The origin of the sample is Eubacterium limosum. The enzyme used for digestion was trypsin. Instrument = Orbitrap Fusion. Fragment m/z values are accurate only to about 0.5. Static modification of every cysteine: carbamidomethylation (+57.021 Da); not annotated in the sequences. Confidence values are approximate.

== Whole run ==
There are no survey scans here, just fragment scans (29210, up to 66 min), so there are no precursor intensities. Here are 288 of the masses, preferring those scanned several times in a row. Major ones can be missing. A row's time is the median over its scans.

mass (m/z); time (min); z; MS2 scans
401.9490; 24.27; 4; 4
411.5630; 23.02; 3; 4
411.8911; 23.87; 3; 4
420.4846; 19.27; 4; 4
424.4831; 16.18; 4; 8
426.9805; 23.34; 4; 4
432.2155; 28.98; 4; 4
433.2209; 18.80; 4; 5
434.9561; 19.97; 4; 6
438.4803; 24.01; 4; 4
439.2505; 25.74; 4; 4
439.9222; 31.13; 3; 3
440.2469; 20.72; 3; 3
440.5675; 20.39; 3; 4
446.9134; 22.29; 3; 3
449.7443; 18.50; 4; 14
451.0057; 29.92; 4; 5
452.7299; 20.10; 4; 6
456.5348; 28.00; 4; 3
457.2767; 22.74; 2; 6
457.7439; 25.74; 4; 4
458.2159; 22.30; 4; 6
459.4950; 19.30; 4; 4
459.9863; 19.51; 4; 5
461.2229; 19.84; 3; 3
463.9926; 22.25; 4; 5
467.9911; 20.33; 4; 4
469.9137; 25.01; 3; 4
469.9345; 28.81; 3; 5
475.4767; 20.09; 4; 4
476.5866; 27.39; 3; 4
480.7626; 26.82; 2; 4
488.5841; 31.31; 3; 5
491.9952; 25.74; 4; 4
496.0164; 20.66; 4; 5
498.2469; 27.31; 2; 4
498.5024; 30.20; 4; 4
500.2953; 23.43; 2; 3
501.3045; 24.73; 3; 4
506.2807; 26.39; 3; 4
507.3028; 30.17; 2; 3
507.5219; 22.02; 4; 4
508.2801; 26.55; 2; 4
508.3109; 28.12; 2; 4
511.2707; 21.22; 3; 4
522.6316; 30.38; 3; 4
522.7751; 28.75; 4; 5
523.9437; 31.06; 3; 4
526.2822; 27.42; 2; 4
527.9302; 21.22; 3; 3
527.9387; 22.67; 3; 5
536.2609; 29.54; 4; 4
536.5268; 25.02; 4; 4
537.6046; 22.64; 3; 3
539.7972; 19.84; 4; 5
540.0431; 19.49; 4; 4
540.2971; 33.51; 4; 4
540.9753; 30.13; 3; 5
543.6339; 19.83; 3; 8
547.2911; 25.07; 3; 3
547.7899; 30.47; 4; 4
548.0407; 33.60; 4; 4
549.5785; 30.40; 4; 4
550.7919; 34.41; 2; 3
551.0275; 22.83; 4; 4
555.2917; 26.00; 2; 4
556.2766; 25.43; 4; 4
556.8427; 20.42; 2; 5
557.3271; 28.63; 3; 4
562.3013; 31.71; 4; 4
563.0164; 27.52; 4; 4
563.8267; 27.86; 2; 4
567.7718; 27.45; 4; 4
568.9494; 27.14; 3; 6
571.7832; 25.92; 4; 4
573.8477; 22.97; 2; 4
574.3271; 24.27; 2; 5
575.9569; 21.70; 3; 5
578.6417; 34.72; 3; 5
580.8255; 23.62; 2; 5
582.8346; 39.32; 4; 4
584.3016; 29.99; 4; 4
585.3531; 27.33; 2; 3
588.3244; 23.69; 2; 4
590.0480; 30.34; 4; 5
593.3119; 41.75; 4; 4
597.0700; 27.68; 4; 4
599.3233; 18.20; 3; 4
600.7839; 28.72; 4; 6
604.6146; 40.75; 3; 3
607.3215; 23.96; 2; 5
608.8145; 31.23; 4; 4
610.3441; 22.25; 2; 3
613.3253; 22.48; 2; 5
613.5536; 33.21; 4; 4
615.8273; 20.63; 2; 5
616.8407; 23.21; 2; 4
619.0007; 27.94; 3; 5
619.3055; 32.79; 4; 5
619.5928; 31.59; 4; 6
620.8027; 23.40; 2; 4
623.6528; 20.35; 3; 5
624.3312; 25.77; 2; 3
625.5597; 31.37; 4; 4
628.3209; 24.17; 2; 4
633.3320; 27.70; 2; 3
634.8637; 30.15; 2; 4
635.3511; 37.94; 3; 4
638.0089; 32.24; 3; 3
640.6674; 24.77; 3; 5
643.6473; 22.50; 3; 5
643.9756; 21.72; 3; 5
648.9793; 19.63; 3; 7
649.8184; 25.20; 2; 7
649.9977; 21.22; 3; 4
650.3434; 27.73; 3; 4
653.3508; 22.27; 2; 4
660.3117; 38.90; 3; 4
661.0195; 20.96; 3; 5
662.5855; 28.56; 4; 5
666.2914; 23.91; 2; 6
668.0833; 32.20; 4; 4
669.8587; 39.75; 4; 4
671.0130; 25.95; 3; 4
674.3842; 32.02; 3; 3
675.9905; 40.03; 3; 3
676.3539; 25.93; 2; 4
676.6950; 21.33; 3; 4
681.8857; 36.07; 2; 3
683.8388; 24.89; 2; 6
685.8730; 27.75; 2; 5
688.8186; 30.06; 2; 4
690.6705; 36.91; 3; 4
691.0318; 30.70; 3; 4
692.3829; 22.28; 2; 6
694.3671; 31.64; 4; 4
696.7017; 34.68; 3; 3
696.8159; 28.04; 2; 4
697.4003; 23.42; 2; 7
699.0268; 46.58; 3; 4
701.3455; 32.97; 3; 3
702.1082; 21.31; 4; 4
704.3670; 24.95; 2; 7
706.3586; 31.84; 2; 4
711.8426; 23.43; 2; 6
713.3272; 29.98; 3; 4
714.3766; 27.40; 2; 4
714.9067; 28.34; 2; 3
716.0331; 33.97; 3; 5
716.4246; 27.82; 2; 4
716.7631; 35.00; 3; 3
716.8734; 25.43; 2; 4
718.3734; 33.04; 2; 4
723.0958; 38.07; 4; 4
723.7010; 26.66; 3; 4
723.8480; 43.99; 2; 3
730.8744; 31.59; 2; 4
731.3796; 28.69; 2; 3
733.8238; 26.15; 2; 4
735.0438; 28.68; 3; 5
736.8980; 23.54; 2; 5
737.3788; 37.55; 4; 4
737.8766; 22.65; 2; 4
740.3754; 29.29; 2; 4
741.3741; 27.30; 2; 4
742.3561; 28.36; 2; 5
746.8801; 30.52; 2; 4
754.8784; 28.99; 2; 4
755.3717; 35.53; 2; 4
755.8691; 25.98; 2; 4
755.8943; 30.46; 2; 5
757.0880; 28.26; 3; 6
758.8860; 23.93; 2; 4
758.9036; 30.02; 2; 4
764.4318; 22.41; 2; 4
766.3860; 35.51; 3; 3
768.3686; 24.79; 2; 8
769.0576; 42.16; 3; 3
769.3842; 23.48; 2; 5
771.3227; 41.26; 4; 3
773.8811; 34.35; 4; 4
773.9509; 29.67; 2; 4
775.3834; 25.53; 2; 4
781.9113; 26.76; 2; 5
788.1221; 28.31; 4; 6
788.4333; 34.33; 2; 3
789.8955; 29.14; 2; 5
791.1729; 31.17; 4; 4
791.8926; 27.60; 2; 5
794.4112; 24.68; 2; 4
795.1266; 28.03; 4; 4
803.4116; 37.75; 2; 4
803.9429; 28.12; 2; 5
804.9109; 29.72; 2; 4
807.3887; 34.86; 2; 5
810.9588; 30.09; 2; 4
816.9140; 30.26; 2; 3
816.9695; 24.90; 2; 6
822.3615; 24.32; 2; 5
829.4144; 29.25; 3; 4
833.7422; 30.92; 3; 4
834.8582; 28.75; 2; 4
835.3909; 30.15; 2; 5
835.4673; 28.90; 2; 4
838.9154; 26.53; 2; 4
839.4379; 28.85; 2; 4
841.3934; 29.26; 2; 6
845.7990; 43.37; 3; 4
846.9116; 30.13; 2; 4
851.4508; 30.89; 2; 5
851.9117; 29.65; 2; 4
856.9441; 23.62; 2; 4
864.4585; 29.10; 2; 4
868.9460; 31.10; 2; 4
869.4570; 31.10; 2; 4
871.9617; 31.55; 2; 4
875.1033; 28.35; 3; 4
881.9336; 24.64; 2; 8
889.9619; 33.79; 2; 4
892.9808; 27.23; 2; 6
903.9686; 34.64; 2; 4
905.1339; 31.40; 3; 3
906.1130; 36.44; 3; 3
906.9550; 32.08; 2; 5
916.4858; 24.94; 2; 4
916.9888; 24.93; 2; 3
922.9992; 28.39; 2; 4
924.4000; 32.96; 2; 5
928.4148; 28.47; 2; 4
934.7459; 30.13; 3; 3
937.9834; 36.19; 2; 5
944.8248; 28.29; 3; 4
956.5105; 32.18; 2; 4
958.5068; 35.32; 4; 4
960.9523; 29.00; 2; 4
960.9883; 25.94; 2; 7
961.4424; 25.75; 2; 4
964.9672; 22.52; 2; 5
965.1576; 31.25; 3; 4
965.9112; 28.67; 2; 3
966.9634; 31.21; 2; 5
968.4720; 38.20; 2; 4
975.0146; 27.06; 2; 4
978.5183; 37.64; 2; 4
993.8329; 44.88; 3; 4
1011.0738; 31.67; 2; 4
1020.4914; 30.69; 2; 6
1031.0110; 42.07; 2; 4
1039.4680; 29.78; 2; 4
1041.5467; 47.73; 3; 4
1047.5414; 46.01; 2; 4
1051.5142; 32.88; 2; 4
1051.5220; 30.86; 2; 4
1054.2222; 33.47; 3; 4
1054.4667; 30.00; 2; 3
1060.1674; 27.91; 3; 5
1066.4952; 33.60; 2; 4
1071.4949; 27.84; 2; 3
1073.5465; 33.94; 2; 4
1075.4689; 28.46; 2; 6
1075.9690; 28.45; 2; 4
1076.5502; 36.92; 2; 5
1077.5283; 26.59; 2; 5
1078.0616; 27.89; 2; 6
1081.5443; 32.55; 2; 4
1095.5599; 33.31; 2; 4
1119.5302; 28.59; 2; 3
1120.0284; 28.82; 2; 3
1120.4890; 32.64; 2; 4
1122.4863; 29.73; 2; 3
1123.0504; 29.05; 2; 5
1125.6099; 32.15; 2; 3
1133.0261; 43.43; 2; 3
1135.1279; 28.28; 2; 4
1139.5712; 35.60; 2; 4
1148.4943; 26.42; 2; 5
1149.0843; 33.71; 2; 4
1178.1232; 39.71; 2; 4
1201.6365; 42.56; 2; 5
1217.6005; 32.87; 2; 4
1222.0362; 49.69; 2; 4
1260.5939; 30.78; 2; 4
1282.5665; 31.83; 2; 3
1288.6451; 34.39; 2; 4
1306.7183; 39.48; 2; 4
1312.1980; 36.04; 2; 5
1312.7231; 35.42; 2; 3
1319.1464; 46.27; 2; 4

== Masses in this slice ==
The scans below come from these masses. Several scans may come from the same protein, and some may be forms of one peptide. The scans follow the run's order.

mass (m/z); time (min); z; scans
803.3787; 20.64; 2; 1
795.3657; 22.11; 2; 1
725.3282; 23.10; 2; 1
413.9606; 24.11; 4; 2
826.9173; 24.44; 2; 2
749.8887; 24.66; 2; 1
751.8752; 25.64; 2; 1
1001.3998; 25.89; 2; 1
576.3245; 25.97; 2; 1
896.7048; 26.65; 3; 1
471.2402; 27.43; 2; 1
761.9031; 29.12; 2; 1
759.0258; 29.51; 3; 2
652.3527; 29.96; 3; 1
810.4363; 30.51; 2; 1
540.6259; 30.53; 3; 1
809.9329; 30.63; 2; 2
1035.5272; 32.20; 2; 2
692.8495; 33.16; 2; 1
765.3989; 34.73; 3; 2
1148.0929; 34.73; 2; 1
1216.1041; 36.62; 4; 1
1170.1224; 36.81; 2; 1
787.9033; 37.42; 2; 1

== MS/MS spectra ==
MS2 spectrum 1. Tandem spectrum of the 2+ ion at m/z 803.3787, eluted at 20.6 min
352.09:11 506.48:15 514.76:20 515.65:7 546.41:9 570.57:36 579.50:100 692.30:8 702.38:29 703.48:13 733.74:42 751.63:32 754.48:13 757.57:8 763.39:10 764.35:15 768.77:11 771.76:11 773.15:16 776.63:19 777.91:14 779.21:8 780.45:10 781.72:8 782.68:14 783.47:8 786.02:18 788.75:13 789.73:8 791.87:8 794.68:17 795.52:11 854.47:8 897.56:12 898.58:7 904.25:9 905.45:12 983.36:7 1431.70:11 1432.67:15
Fragment matches: 702.38 y5 | 514.76 y8²⁺ +NPD | 579.50 y9²⁺ +E | 692.30 b6 | 904.25 b8 +PD | 1431.70 b12 | 570.57 y9-H2O²⁺ | 794.68 precursor-H2O²⁺ | 703.48 y5 M+1
ID: YVADENPDEEIRR, confident
Source protein: Glutamine-dependent NAD(+) synthetase (nadE, A0ABT5USP7)

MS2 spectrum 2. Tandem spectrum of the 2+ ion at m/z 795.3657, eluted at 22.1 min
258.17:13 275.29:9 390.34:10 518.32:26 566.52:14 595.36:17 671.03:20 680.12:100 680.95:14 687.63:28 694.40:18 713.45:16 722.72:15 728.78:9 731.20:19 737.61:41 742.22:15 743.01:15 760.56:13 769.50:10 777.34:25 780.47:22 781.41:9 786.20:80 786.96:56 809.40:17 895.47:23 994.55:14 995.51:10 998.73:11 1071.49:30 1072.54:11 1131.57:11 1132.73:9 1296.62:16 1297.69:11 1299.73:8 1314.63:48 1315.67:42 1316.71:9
Fragment matches: 275.29 y2 +QK | 390.34 y3 +D | 518.32 y4 +K | 780.47 y6 +FD | 895.47 y7 +D | 994.55 y8 +V | 1131.57 y9 +H | 566.52 y9²⁺ | 680.12 y12²⁺ +GGL | 737.61 y13²⁺ +D | 595.36 b6 | 694.40 b7 +V | 809.40 b8 +D | 1071.49 b10 +FD | 1314.63 b12 +KD | 258.17 y2-NH3 | 671.03 y12-H2O²⁺ | 1296.62 b12-H2O | 786.20 precursor-H2O²⁺ | 781.41 y6 M+1 | 995.51 y8 M+1 | 1072.54 b10 M+1 | 1132.73 y9 M+1 | 1297.69 b12-H2O M+1 | 1315.67 b12 M+1
ID: DDGGLHVDFDKDQK as its M+1 isotope, confident
Source protein: tRNA-specific 2-thiouridylase MnmA (mnmA, A0AAC9QVR7)

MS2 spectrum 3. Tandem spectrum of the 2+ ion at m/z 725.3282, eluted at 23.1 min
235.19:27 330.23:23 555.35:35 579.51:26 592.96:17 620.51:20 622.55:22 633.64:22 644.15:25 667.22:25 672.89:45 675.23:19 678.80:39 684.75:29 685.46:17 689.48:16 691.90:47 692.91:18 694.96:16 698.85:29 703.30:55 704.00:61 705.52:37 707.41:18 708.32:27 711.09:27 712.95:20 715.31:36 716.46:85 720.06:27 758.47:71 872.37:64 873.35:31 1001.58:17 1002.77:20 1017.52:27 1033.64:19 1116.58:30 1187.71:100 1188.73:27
Fragment matches: 758.47 y6 | 872.37 y7 +N | 1001.58 y8 +E | 1116.58 y9 +D | 1187.71 y10 +A | 644.15 y11²⁺ +V | 1033.64 b9 | 675.23 b6-NH3 | 235.19 a2 | 716.46 precursor-H2O²⁺ | 873.35 y7 M+1 | 1188.73 y10 M+1
ID: YVADENPDEEIR, confident
Source protein: Glutamine-dependent NAD(+) synthetase (nadE, A0ABT5USP7)

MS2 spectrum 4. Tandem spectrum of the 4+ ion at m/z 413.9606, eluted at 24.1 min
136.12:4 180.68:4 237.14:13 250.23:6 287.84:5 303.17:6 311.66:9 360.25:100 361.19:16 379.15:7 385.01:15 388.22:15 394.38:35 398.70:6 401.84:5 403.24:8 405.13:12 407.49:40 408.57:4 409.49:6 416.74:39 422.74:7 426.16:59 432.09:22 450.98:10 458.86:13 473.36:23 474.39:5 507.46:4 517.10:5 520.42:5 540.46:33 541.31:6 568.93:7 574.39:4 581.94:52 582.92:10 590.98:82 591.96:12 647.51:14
Fragment matches: 303.17 y2 +QR | 360.25 y3 +G | 180.68 y3²⁺ | 473.36 y4 +L | 237.14 y4²⁺ | 574.39 y5 +T | 287.84 y5²⁺ | 450.98 y7²⁺ +YY | 311.66 b6²⁺ | 458.86 b8²⁺ +MY | 540.46 b9²⁺ +Y | 590.98 b10²⁺ +T | 394.38 b10³⁺ | 647.51 b11²⁺ +L | 432.09 b11³⁺ | 581.94 b10-H2O²⁺ | 136.12 immonium Y | 361.19 y3 M+1 | 474.39 y4 M+1
ID: GKHEGLMYYTLGQR, confident
Source protein: tRNA-specific 2-thiouridylase MnmA (mnmA, A0AAC9QVR7)

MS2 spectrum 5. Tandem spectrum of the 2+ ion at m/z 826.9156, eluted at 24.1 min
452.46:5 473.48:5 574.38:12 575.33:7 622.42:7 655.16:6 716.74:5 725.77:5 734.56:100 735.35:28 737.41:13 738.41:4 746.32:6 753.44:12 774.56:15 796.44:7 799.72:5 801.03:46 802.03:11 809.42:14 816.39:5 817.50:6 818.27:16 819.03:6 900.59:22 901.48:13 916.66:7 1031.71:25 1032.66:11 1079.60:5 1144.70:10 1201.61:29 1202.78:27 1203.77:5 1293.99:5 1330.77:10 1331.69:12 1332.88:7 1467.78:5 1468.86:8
Fragment matches: 473.48 y4 | 574.38 y5 +T | 737.41 y6 +Y | 900.59 y7 +Y | 1031.71 y8 +M | 1144.70 y9 +L | 1201.61 y10 +G | 1330.77 y11 +E | 1467.78 y12 +H | 734.56 y12²⁺ | 452.46 b4 | 622.42 b6 +GL | 753.44 b7 +M | 916.66 b8 +Y | 1079.60 b9 +Y | 818.27 precursor-H2O²⁺ | 738.41 y6 M+1 | 901.48 y7 M+1 | 1032.66 y8 M+1 | 1202.78 y10 M+1
ID: GKHEGLMYYTLGQR, confident
Source protein: tRNA-specific 2-thiouridylase MnmA (mnmA, A0AAC9QVR7)

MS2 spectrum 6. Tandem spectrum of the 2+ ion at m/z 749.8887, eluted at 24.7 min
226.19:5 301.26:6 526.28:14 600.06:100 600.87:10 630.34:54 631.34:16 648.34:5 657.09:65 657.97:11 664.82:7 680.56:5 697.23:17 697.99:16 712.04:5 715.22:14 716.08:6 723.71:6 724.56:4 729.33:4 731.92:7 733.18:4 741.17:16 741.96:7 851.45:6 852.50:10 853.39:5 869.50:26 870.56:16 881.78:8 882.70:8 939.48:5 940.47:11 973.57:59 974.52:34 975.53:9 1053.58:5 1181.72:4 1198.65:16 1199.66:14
Fragment matches: 630.34 y6 | 729.33 y7 +V | 973.57 y9 +PF | 1198.65 y11 +PQ | 600.06 y11²⁺ | 657.09 y12²⁺ +N | 301.26 b3 +SVN | 526.28 b5 +PQ | 869.50 b8 +PFV | 1181.72 y11-NH3 | 851.45 b8-H2O | 852.50 b8-NH3 | 741.17 precursor-H2O²⁺ | 631.34 y6 M+1 | 853.39 b8-NH3 M+1 | 870.56 b8 M+1 | 974.52 y9 M+1 | 1199.66 y11 M+1
ID: SVNPQPFVPADTAR, probable
Source protein: Glutamine-dependent NAD(+) synthetase (nadE, A0ABT5USP7)

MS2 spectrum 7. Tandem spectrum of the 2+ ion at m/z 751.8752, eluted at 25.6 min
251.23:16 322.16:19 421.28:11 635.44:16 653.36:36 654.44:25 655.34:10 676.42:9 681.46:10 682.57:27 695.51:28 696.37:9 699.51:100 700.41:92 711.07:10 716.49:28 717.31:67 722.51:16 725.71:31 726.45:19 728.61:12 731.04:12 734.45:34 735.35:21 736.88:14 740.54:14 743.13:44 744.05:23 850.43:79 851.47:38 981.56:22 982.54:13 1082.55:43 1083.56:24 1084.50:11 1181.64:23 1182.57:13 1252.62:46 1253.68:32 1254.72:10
Fragment matches: 696.37 y6 | 850.43 y8 +PG | 981.56 y9 +M | 1082.55 y10 +T | 1181.64 y11 +V | 1252.62 y12 +A | 695.51 y13²⁺ +H | 251.23 b2 +IH | 322.16 b3 +A | 421.28 b4 +V | 653.36 b6 +TM | 635.44 b6-H2O | 743.13 precursor-H2O²⁺ | 851.47 y8 M+1 | 982.54 y9 M+1 | 1083.56 y10 M+1 | 1182.57 y11 M+1 | 1253.68 y12 M+1
ID: IHAVTMPGFGTTDR, confident
Source protein: Glutamine-dependent NAD(+) synthetase (nadE, A0ABT5USP7)

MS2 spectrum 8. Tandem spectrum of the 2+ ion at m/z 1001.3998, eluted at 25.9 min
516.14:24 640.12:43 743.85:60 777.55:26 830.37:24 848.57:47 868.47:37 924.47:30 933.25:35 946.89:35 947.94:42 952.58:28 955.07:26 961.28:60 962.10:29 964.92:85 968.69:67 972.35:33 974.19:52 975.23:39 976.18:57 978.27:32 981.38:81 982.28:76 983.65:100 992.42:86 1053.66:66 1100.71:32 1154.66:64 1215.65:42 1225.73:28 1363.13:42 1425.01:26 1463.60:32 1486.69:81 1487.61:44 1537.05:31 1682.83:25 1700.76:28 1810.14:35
Fragment matches: 924.47 y7 | 1053.66 y8 +E | 1154.66 y9 +T | 1225.73 y10 +A | 1486.69 y12 +CT | 743.85 y12²⁺ | 516.14 b5 | 777.55 b7 +CT | 848.57 b8 +A | 830.37 b8-H2O | 1682.83 b15-NH3 | 992.42 precursor-H2O²⁺ | 1487.61 y12 M+1
ID: DEDGVCTATEDYEDVQR, probable
Source protein: tRNA-specific 2-thiouridylase MnmA (mnmA, A0AAC9QVR7)

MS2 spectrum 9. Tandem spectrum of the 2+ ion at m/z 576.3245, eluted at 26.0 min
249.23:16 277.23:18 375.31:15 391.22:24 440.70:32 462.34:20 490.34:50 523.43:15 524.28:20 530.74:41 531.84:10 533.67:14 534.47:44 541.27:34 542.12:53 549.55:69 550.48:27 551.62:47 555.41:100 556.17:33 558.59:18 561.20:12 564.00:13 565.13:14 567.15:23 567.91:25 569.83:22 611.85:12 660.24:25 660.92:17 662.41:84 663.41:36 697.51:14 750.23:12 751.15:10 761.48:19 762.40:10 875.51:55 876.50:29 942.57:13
Fragment matches: 375.31 y3 +TVR | 662.41 y6 +SSI | 761.48 y7 +V | 875.51 y8 +N | 277.23 b2 +IY | 391.22 b3 +N | 490.34 b4 +V | 249.23 a2 | 462.34 a4 | 567.15 precursor-H2O²⁺ | 663.41 y6 M+1 | 762.40 y7 M+1 | 876.50 y8 M+1
ID: IYNVSSITVR, probable
Source protein: GntR family transcriptional regulator (B2M23_12910, A0AAC9QVP3)

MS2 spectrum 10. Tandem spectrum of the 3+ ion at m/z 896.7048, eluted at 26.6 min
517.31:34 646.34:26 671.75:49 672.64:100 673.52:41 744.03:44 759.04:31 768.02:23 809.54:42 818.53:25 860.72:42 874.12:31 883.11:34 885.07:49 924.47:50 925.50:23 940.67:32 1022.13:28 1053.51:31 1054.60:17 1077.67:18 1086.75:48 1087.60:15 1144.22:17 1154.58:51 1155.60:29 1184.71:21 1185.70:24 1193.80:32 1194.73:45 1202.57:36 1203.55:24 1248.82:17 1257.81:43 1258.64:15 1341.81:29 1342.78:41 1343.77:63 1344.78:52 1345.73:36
Relative to scan 8, the neutral mass is about 686.31 Da heavier. Shared peaks include scan 8's y7, y8, y9 and y12²⁺. Shifted by that mass: scan 8's b5 to 1202.57 (b10 here).
Fragment matches: 517.31 y4 | 646.34 y5 +E | 924.47 y7 +DY | 1053.51 y8 +E | 1154.58 y9 +T | 744.03 y12²⁺ +CTA | 1194.73 y20²⁺ | 1202.57 b10 | 768.02 b13²⁺ +CTA | 818.53 b14²⁺ +T | 883.11 b15²⁺ +E | 940.67 b16²⁺ +D | 1022.13 b17²⁺ +Y | 1086.75 b18²⁺ +E | 1144.22 b19²⁺ +D | 1193.80 b20²⁺ +V | 1257.81 b21²⁺ +Q | 1185.70 y20-H2O²⁺ | 759.04 b13-H2O²⁺ | 1077.67 b18-H2O²⁺ | 1184.71 b20-H2O²⁺ | 1248.82 b21-H2O²⁺ | 809.54 y6 or b14-H2O²⁺ | 925.50 y7 M+1 | 1054.60 y8 M+1 | 1155.60 y9 M+1 | 1203.55 b10 M+1
ID: NWEEKDEDGVCTATEDYEDVQR, confident
Source protein: tRNA-specific 2-thiouridylase MnmA (mnmA, A0AAC9QVR7)

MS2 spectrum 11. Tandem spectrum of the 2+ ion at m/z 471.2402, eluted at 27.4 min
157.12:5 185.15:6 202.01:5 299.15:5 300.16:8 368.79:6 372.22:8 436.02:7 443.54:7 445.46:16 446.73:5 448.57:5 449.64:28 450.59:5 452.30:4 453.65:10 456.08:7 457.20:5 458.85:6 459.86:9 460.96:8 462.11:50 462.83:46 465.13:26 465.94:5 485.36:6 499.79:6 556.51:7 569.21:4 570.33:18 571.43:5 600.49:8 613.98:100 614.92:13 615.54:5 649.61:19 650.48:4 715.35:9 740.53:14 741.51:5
Fragment matches: 570.33 y4 | 740.53 y6 +GI | 202.01 b2 +NS | 372.22 b4 +GI | 185.15 b2-NH3 | 462.11 precursor-H2O²⁺ | 571.43 y4 M+1 | 741.51 y6 M+1
ID: NSGIFEFK, probable
Source protein: Uncharacterized protein (B2M23_11230, A0AAC9QUT4)

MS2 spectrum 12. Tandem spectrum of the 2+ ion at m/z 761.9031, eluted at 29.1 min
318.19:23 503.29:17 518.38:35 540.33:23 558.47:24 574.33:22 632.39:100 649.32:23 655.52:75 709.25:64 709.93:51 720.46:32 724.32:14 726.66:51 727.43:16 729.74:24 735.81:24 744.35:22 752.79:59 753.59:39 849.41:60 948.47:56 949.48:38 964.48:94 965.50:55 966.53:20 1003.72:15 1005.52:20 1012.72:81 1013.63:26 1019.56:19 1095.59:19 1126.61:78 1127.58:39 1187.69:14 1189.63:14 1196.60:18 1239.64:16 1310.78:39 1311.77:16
Fragment matches: 318.19 y3 +NGK | 518.38 y5 +TV | 649.32 y6 +M | 720.46 y7 +A | 849.41 y8 +E | 1012.72 y9 +Y | 1126.61 y10 +N | 1239.64 y11 +I | 1310.78 y12 +A | 1005.52 b9 | 1187.69 b11-H2O | 752.79 precursor-H2O²⁺ | 1013.63 y9 M+1 | 1127.58 y10 M+1 | 1311.77 y12 M+1
ID: VLAINYEAMTVNGK, confident
Source protein: Uncharacterized protein (B2M23_09755, A0AAC9W392)

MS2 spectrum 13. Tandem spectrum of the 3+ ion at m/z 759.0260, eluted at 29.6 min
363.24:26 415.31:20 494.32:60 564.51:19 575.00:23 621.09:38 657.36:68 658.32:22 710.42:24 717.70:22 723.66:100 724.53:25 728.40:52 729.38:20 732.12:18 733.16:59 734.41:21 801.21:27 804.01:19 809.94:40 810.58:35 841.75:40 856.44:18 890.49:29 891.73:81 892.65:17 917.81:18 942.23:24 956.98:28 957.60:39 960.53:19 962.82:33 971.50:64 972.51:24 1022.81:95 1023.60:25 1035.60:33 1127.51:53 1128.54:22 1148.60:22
Fragment matches: 363.24 y3 +MGR | 494.32 y4 +M | 657.36 y5 +Y | 728.40 y6 +A | 856.44 y7 +Q | 971.50 y8 +D | 1127.51 y10 +GV | 564.51 y10²⁺ | 621.09 y11²⁺ +I | 415.31 b4 | 1035.60 b9 | 1148.60 b10 +I | 575.00 b10²⁺ | 809.94 b15²⁺ | 891.73 b16²⁺ +Y | 956.98 b17²⁺ +M | 1022.81 b18²⁺ +M | 710.42 b13²⁺ or y6-H2O | 801.21 y14²⁺ or b15-H2O²⁺ | 658.32 y5 M+1 | 729.38 y6 M+1 | 972.51 y8 M+1 | 1128.54 y10 M+1
ID: ATNKPYCSIIGVDQAYMMGR, confident
Source protein: Uncharacterized protein (B2M23_09755, A0AAC9W392)

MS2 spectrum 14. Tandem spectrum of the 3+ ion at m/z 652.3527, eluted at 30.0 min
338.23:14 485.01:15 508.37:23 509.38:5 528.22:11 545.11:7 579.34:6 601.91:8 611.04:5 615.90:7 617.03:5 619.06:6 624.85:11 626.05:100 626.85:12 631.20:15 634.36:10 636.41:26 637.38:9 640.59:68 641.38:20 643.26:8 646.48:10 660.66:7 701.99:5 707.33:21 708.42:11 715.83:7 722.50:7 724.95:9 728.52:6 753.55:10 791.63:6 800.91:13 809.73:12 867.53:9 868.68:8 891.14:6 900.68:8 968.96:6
Fragment matches: 338.23 y2 +YR | 508.37 y4 +GI | 579.34 y5 +A | 636.41 y6 +G | 707.33 y7 +A | 867.53 y8 +C | 485.01 y9²⁺ +T | 528.22 y10²⁺ +S | 601.91 y11²⁺ +F | 701.99 y13²⁺ +SI | 800.91 y15²⁺ +PT | 640.59 b6 | 753.55 b7 +I | 900.68 b8 +F | 545.11 b10²⁺ +ST | 624.85 b11²⁺ +C | 660.66 b12²⁺ +A | 809.73 b16²⁺ | 891.14 b17²⁺ +Y | 615.90 b11-H2O²⁺ | 646.48 precursor-H2O³⁺ | 509.38 y4 M+1 | 637.38 y6 M+1 | 708.42 y7 M+1
ID: LLKPTSIFSTCAGAGIYR, confident
Source protein: Glycosyltransferase family 2 protein (PTZ04_20725, A0ABT5UWF7)

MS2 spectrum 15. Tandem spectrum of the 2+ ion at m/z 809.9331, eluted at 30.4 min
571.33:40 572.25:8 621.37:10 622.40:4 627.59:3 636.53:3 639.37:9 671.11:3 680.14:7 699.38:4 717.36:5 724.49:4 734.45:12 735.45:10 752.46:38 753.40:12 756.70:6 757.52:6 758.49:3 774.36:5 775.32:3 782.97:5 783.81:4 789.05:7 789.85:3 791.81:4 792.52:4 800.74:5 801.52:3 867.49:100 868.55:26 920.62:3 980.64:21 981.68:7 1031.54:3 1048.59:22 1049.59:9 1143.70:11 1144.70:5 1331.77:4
Fragment matches: 571.33 y5 | 699.38 y6 +Q | 867.49 y8 +PA | 980.64 y9 +L | 1143.70 y10 +Y | 636.53 y11²⁺ +Q | 680.14 y12²⁺ +S | 639.37 b5 | 752.46 b6 +L | 920.62 b8 +PA | 1048.59 b9 +Q | 1331.77 b12 +PGE | 621.37 b5-H2O | 734.45 b6-H2O | 1031.54 b9-NH3 | 724.49 a6 | 572.25 y5 M+1 | 868.55 y8 M+1 | 981.68 y9 M+1 | 1049.59 b9 M+1 | 1144.70 y10 M+1
ID: FLSQYLPAQPGEIR, confident
Source protein: tRNA-specific 2-thiouridylase MnmA (mnmA, A0AAC9QVR7)

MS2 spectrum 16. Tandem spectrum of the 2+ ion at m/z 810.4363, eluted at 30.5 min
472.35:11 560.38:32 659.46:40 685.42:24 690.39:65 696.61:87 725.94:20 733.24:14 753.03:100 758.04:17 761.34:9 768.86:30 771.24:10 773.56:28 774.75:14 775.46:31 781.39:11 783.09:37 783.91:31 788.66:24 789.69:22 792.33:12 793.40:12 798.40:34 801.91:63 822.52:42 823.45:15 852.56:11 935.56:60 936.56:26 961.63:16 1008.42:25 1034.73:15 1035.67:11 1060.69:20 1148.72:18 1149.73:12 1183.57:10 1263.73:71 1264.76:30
Fragment matches: 560.38 y5 | 659.46 y6 +V | 822.52 y7 +Y | 935.56 y8 +L | 1034.73 y9 +V | 1148.72 y10 +N | 1263.73 y11 +D | 696.61 y12²⁺ +K | 753.03 y13²⁺ +L | 472.35 b4 | 685.42 b6 +NV | 798.40 b7 +L | 961.63 b8 +Y | 1060.69 b9 +V | 781.39 b7-NH3 | 801.91 precursor-H2O²⁺ | 823.45 y7 M+1 | 936.56 y8 M+1 | 1035.67 y9 M+1 | 1149.73 y10 M+1 | 1264.76 y11 M+1
ID: DLKDNVLYVVQGEK, confident
Source protein: tRNA-specific 2-thiouridylase MnmA (mnmA, A0AAC9QVR7)

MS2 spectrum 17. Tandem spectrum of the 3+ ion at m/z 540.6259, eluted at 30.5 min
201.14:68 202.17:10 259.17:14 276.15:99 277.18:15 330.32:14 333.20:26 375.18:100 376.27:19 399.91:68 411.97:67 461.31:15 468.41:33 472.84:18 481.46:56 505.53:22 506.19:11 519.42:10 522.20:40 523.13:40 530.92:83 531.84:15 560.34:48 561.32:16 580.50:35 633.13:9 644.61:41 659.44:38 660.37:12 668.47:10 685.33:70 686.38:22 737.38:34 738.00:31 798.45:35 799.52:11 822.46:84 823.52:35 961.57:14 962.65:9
Same neutral mass as scan 16, in a different charge state and at about the same time. Shared peaks include scan 16's b6, b7, b8, y5, y6 and y7.
Fragment matches: 276.15 y2 +EK | 333.20 y3 +G | 461.31 y4 +Q | 560.34 y5 +V | 659.44 y6 +V | 330.32 y6²⁺ | 822.46 y7 +Y | 411.97 y7²⁺ | 468.41 y8²⁺ +L | 685.33 b6 | 798.45 b7 +L | 399.91 b7²⁺ | 961.57 b8 +Y | 481.46 b8²⁺ | 530.92 b9²⁺ +V | 580.50 b10²⁺ +V | 644.61 b11²⁺ +Q | 737.38 b13²⁺ +GE | 259.17 y2-NH3 | 201.14 a2 | 561.32 y5 M+1 | 660.37 y6 M+1 | 686.38 b6 M+1 | 799.52 b7 M+1 | 823.52 y7 M+1 | 962.65 b8 M+1
ID: DLKDNVLYVVQGEK, confident
Source protein: tRNA-specific 2-thiouridylase MnmA (mnmA, A0AAC9QVR7)

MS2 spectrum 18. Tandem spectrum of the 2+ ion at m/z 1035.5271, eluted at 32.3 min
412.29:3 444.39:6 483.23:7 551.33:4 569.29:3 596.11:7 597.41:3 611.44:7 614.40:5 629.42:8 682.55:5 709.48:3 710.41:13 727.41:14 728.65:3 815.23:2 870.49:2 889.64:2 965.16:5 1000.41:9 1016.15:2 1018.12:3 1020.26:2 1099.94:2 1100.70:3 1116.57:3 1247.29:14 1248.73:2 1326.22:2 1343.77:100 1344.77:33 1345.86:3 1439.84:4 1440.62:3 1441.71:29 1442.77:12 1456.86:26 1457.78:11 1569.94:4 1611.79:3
Fragment matches: 889.64 y8 | 1343.77 y12 | 1456.86 y13 +L | 1569.94 y14 +L | 614.40 b5 | 727.41 b6 +L | 1611.79 b14 | 1439.84 y13-NH3 | 412.29 b3-H2O | 483.23 b4-H2O | 597.41 b5-NH3 | 709.48 b6-H2O | 710.41 b6-NH3 | 1344.77 y12 M+1 | 1457.78 y13 M+1
ID: EWNALLPNENSETIQIAK, probable
Source protein: Uncharacterized protein (B2M23_09755, A0AAC9W392)

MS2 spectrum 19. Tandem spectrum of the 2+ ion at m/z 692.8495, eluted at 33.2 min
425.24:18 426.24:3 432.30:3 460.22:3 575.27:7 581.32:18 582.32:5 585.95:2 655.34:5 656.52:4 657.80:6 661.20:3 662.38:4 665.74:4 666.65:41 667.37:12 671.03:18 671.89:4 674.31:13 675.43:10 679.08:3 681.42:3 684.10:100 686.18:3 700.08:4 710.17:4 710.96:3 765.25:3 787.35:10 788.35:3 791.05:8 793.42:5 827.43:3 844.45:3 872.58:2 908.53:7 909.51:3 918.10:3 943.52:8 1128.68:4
Fragment matches: 425.24 y3 +FMK | 581.32 y5 +GV | 793.42 y7 +VI | 908.53 y8 +D | 1128.68 y10 +GY | 460.22 b4-NH3 | 575.27 b5-NH3 | 674.31 b6-NH3 | 787.35 b7-NH3 | 844.45 b8-NH3 | 943.52 b9-NH3 | 684.10 precursor-H2O²⁺ | 426.24 y3 M+1 | 582.32 y5 M+1 | 788.35 b7-NH3 M+1 | 909.51 y8 M+1
ID: QQGYDVIGVFMK, probable
Source protein: tRNA-specific 2-thiouridylase MnmA (mnmA, A0AAC9QVR7)

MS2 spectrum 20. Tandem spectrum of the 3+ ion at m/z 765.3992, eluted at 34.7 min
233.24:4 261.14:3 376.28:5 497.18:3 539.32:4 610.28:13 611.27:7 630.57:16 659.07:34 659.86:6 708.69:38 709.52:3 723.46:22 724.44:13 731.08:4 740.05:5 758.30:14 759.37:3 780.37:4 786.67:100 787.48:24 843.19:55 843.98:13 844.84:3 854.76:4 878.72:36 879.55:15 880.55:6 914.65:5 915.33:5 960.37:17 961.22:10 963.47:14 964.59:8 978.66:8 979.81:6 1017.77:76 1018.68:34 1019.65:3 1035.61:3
Fragment matches: 630.57 y12²⁺ | 659.07 y13²⁺ +G | 708.69 y14²⁺ +V | 758.30 y15²⁺ +V | 786.67 y16²⁺ +G | 843.19 y17²⁺ +L | 878.72 y18²⁺ +A | 960.37 y19²⁺ +Y | 1017.77 y20²⁺ +D | 261.14 b2 +FL | 376.28 b3 +D | 539.32 b4 +Y | 610.28 b5 +A | 723.46 b6 +L | 780.37 b7 +G | 978.66 b9 +VV | 1035.61 b10 +G | 233.24 a2 | 611.27 b5 M+1 | 724.44 b6 M+1 | 979.81 b9 M+1
ID: FLDYALGVVGGDVLATGHYAQK, probable
Source protein: tRNA-specific 2-thiouridylase MnmA (mnmA, A0AAC9QVR7)

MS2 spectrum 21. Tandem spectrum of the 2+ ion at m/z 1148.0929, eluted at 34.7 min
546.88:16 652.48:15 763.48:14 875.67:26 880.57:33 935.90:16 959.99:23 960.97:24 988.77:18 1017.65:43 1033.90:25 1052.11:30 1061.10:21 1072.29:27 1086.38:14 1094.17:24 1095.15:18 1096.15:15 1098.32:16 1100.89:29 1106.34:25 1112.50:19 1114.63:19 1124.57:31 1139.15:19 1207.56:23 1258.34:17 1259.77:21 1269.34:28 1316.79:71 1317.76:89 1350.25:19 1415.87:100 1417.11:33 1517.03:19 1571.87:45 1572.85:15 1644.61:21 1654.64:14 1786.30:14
Fragment matches: 875.67 y8 | 988.77 y9 +L | 1259.77 y12 +GDV | 1316.79 y13 +G | 1415.87 y14 +V | 1571.87 y16 +GV | 1207.56 b12 | 763.48 b7-NH3 | 1017.65 b10-H2O or y20²⁺ | 1572.85 y16 M+1
ID: FLDYALGVVGGDVLATGHYAQK as its M+1 isotope, probable
Source protein: tRNA-specific 2-thiouridylase MnmA (mnmA, A0AAC9QVR7)

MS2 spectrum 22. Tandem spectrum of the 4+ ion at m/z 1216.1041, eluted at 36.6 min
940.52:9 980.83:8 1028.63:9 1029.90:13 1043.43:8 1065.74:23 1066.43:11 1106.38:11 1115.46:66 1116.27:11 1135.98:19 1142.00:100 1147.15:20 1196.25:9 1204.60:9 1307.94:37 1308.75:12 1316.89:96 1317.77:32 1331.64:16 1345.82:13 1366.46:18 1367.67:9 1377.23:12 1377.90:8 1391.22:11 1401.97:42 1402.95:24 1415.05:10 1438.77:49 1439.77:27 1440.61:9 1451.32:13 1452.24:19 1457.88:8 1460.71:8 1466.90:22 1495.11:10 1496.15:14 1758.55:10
Fragment matches: none
ID: no peptide assigned

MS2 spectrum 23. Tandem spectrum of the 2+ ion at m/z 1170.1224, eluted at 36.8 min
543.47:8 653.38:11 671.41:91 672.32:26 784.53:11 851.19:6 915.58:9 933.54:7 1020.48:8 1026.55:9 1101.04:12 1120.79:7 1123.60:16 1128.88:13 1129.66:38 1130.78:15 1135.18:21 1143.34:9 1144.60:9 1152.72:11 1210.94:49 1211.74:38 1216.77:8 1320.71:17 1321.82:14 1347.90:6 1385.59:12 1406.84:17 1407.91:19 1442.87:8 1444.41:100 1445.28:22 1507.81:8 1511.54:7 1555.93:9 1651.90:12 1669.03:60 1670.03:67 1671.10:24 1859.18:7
Fragment matches: 671.41 y7 | 784.53 y8 +L | 1026.55 y10 +EL | 1123.60 y11 +P | 1210.94 y12 +S | 1406.84 y14 +PV | 1507.81 y15 +T | 933.54 b8 | 1129.66 b10 +PV | 1216.77 b11 +S | 1442.87 b13 +PE | 1555.93 b14 +L | 1669.03 b15 +L | 653.38 y7-H2O | 915.58 b8-H2O | 672.32 y7 M+1 | 1130.78 b10 M+1 | 1211.74 y12 M+1 | 1670.03 b15 M+1
ID: ILYDVLDTPVSPELLPPDASGK, probable
Source protein: Glutamine-dependent NAD(+) synthetase (nadE, A0ABT5USP7)

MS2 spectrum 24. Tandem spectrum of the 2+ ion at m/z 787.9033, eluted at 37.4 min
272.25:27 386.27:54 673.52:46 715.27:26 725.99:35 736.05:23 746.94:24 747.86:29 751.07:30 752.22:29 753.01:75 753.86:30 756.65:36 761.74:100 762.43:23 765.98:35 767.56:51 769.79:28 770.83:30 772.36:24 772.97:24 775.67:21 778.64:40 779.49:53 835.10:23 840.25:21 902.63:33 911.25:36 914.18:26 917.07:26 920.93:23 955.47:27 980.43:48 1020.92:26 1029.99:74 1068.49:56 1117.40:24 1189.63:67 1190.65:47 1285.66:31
Fragment matches: 272.25 y2 +PR | 386.27 y3 +N | 673.52 y6 +SLS | 902.63 b8 | 1189.63 b11 +SLS | 772.36 b7-NH3 | 1285.66 b12-H2O | 778.64 precursor-H2O²⁺ | 1190.65 b11 M+1
ID: NPFVEAMLSLSNPR, probable
Source protein: Uncharacterized protein (B2M23_11230, A0AAC9QUT4)

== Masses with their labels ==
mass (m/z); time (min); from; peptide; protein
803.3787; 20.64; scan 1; YVADENPDEEIRR; nadE
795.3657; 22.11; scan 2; DDGGLHVDFDKDQK as its M+1 isotope; mnmA
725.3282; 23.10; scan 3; YVADENPDEEIR; nadE
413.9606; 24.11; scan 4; GKHEGLMYYTLGQR; mnmA
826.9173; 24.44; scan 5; GKHEGLMYYTLGQR; mnmA
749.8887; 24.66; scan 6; SVNPQPFVPADTAR; nadE
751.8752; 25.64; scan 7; IHAVTMPGFGTTDR; nadE
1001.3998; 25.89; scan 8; DEDGVCTATEDYEDVQR; mnmA
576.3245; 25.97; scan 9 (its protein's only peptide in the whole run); IYNVSSITVR; GntR family transcriptional regulator (A0AAC9QVP3) (rests on one peptide)
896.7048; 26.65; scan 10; NWEEKDEDGVCTATEDYEDVQR; mnmA
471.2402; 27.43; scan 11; NSGIFEFK; Uncharacterized protein (A0AAC9QUT4)
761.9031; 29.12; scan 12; VLAINYEAMTVNGK; Uncharacterized protein (A0AAC9W392)
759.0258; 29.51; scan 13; ATNKPYCSIIGVDQAYMMGR; Uncharacterized protein (A0AAC9W392)
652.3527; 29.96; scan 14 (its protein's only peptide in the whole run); LLKPTSIFSTCAGAGIYR; Glycosyltransferase family 2 protein (A0ABT5UWF7) (rests on one peptide)
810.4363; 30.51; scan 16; DLKDNVLYVVQGEK; mnmA
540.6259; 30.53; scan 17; DLKDNVLYVVQGEK; mnmA
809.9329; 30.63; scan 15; FLSQYLPAQPGEIR; mnmA
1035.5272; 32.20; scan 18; EWNALLPNENSETIQIAK; Uncharacterized protein (A0AAC9W392)
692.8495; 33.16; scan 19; QQGYDVIGVFMK; mnmA
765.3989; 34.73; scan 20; FLDYALGVVGGDVLATGHYAQK; mnmA
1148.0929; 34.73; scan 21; FLDYALGVVGGDVLATGHYAQK as its M+1 isotope; mnmA
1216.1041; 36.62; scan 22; unknown; -
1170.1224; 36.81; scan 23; ILYDVLDTPVSPELLPPDASGK; nadE
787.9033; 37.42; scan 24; NPFVEAMLSLSNPR; Uncharacterized protein (A0AAC9QUT4)

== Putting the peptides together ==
- Scans 1, 3, 6, 7 and 23: 5 peptides of Glutamine-dependent NAD(+) synthetase (nadE, A0ABT5USP7). These scans cover residues 313-326, 385-398 and 505-539 of its 649 residues.
- Scans 2, 4, 5, 8, 10, 15, 16, 17, 19, 20 and 21: 8 peptides of tRNA-specific 2-thiouridylase MnmA (mnmA, A0AAC9QVR7). These scans cover residues 22-55, 106-127, 204-217, 225-238, 258-271 and 318-331 of its 359 residues.
- Scans 11 and 24: 2 peptides of Uncharacterized protein (B2M23_11230, A0AAC9QUT4). These scans cover residues 14-35 of its 103 residues.
- Scans 12, 13 and 18: 3 peptides of Uncharacterized protein (B2M23_09755, A0AAC9W392). These scans cover residues 158-177, 200-213 and 217-234 of its 282 residues.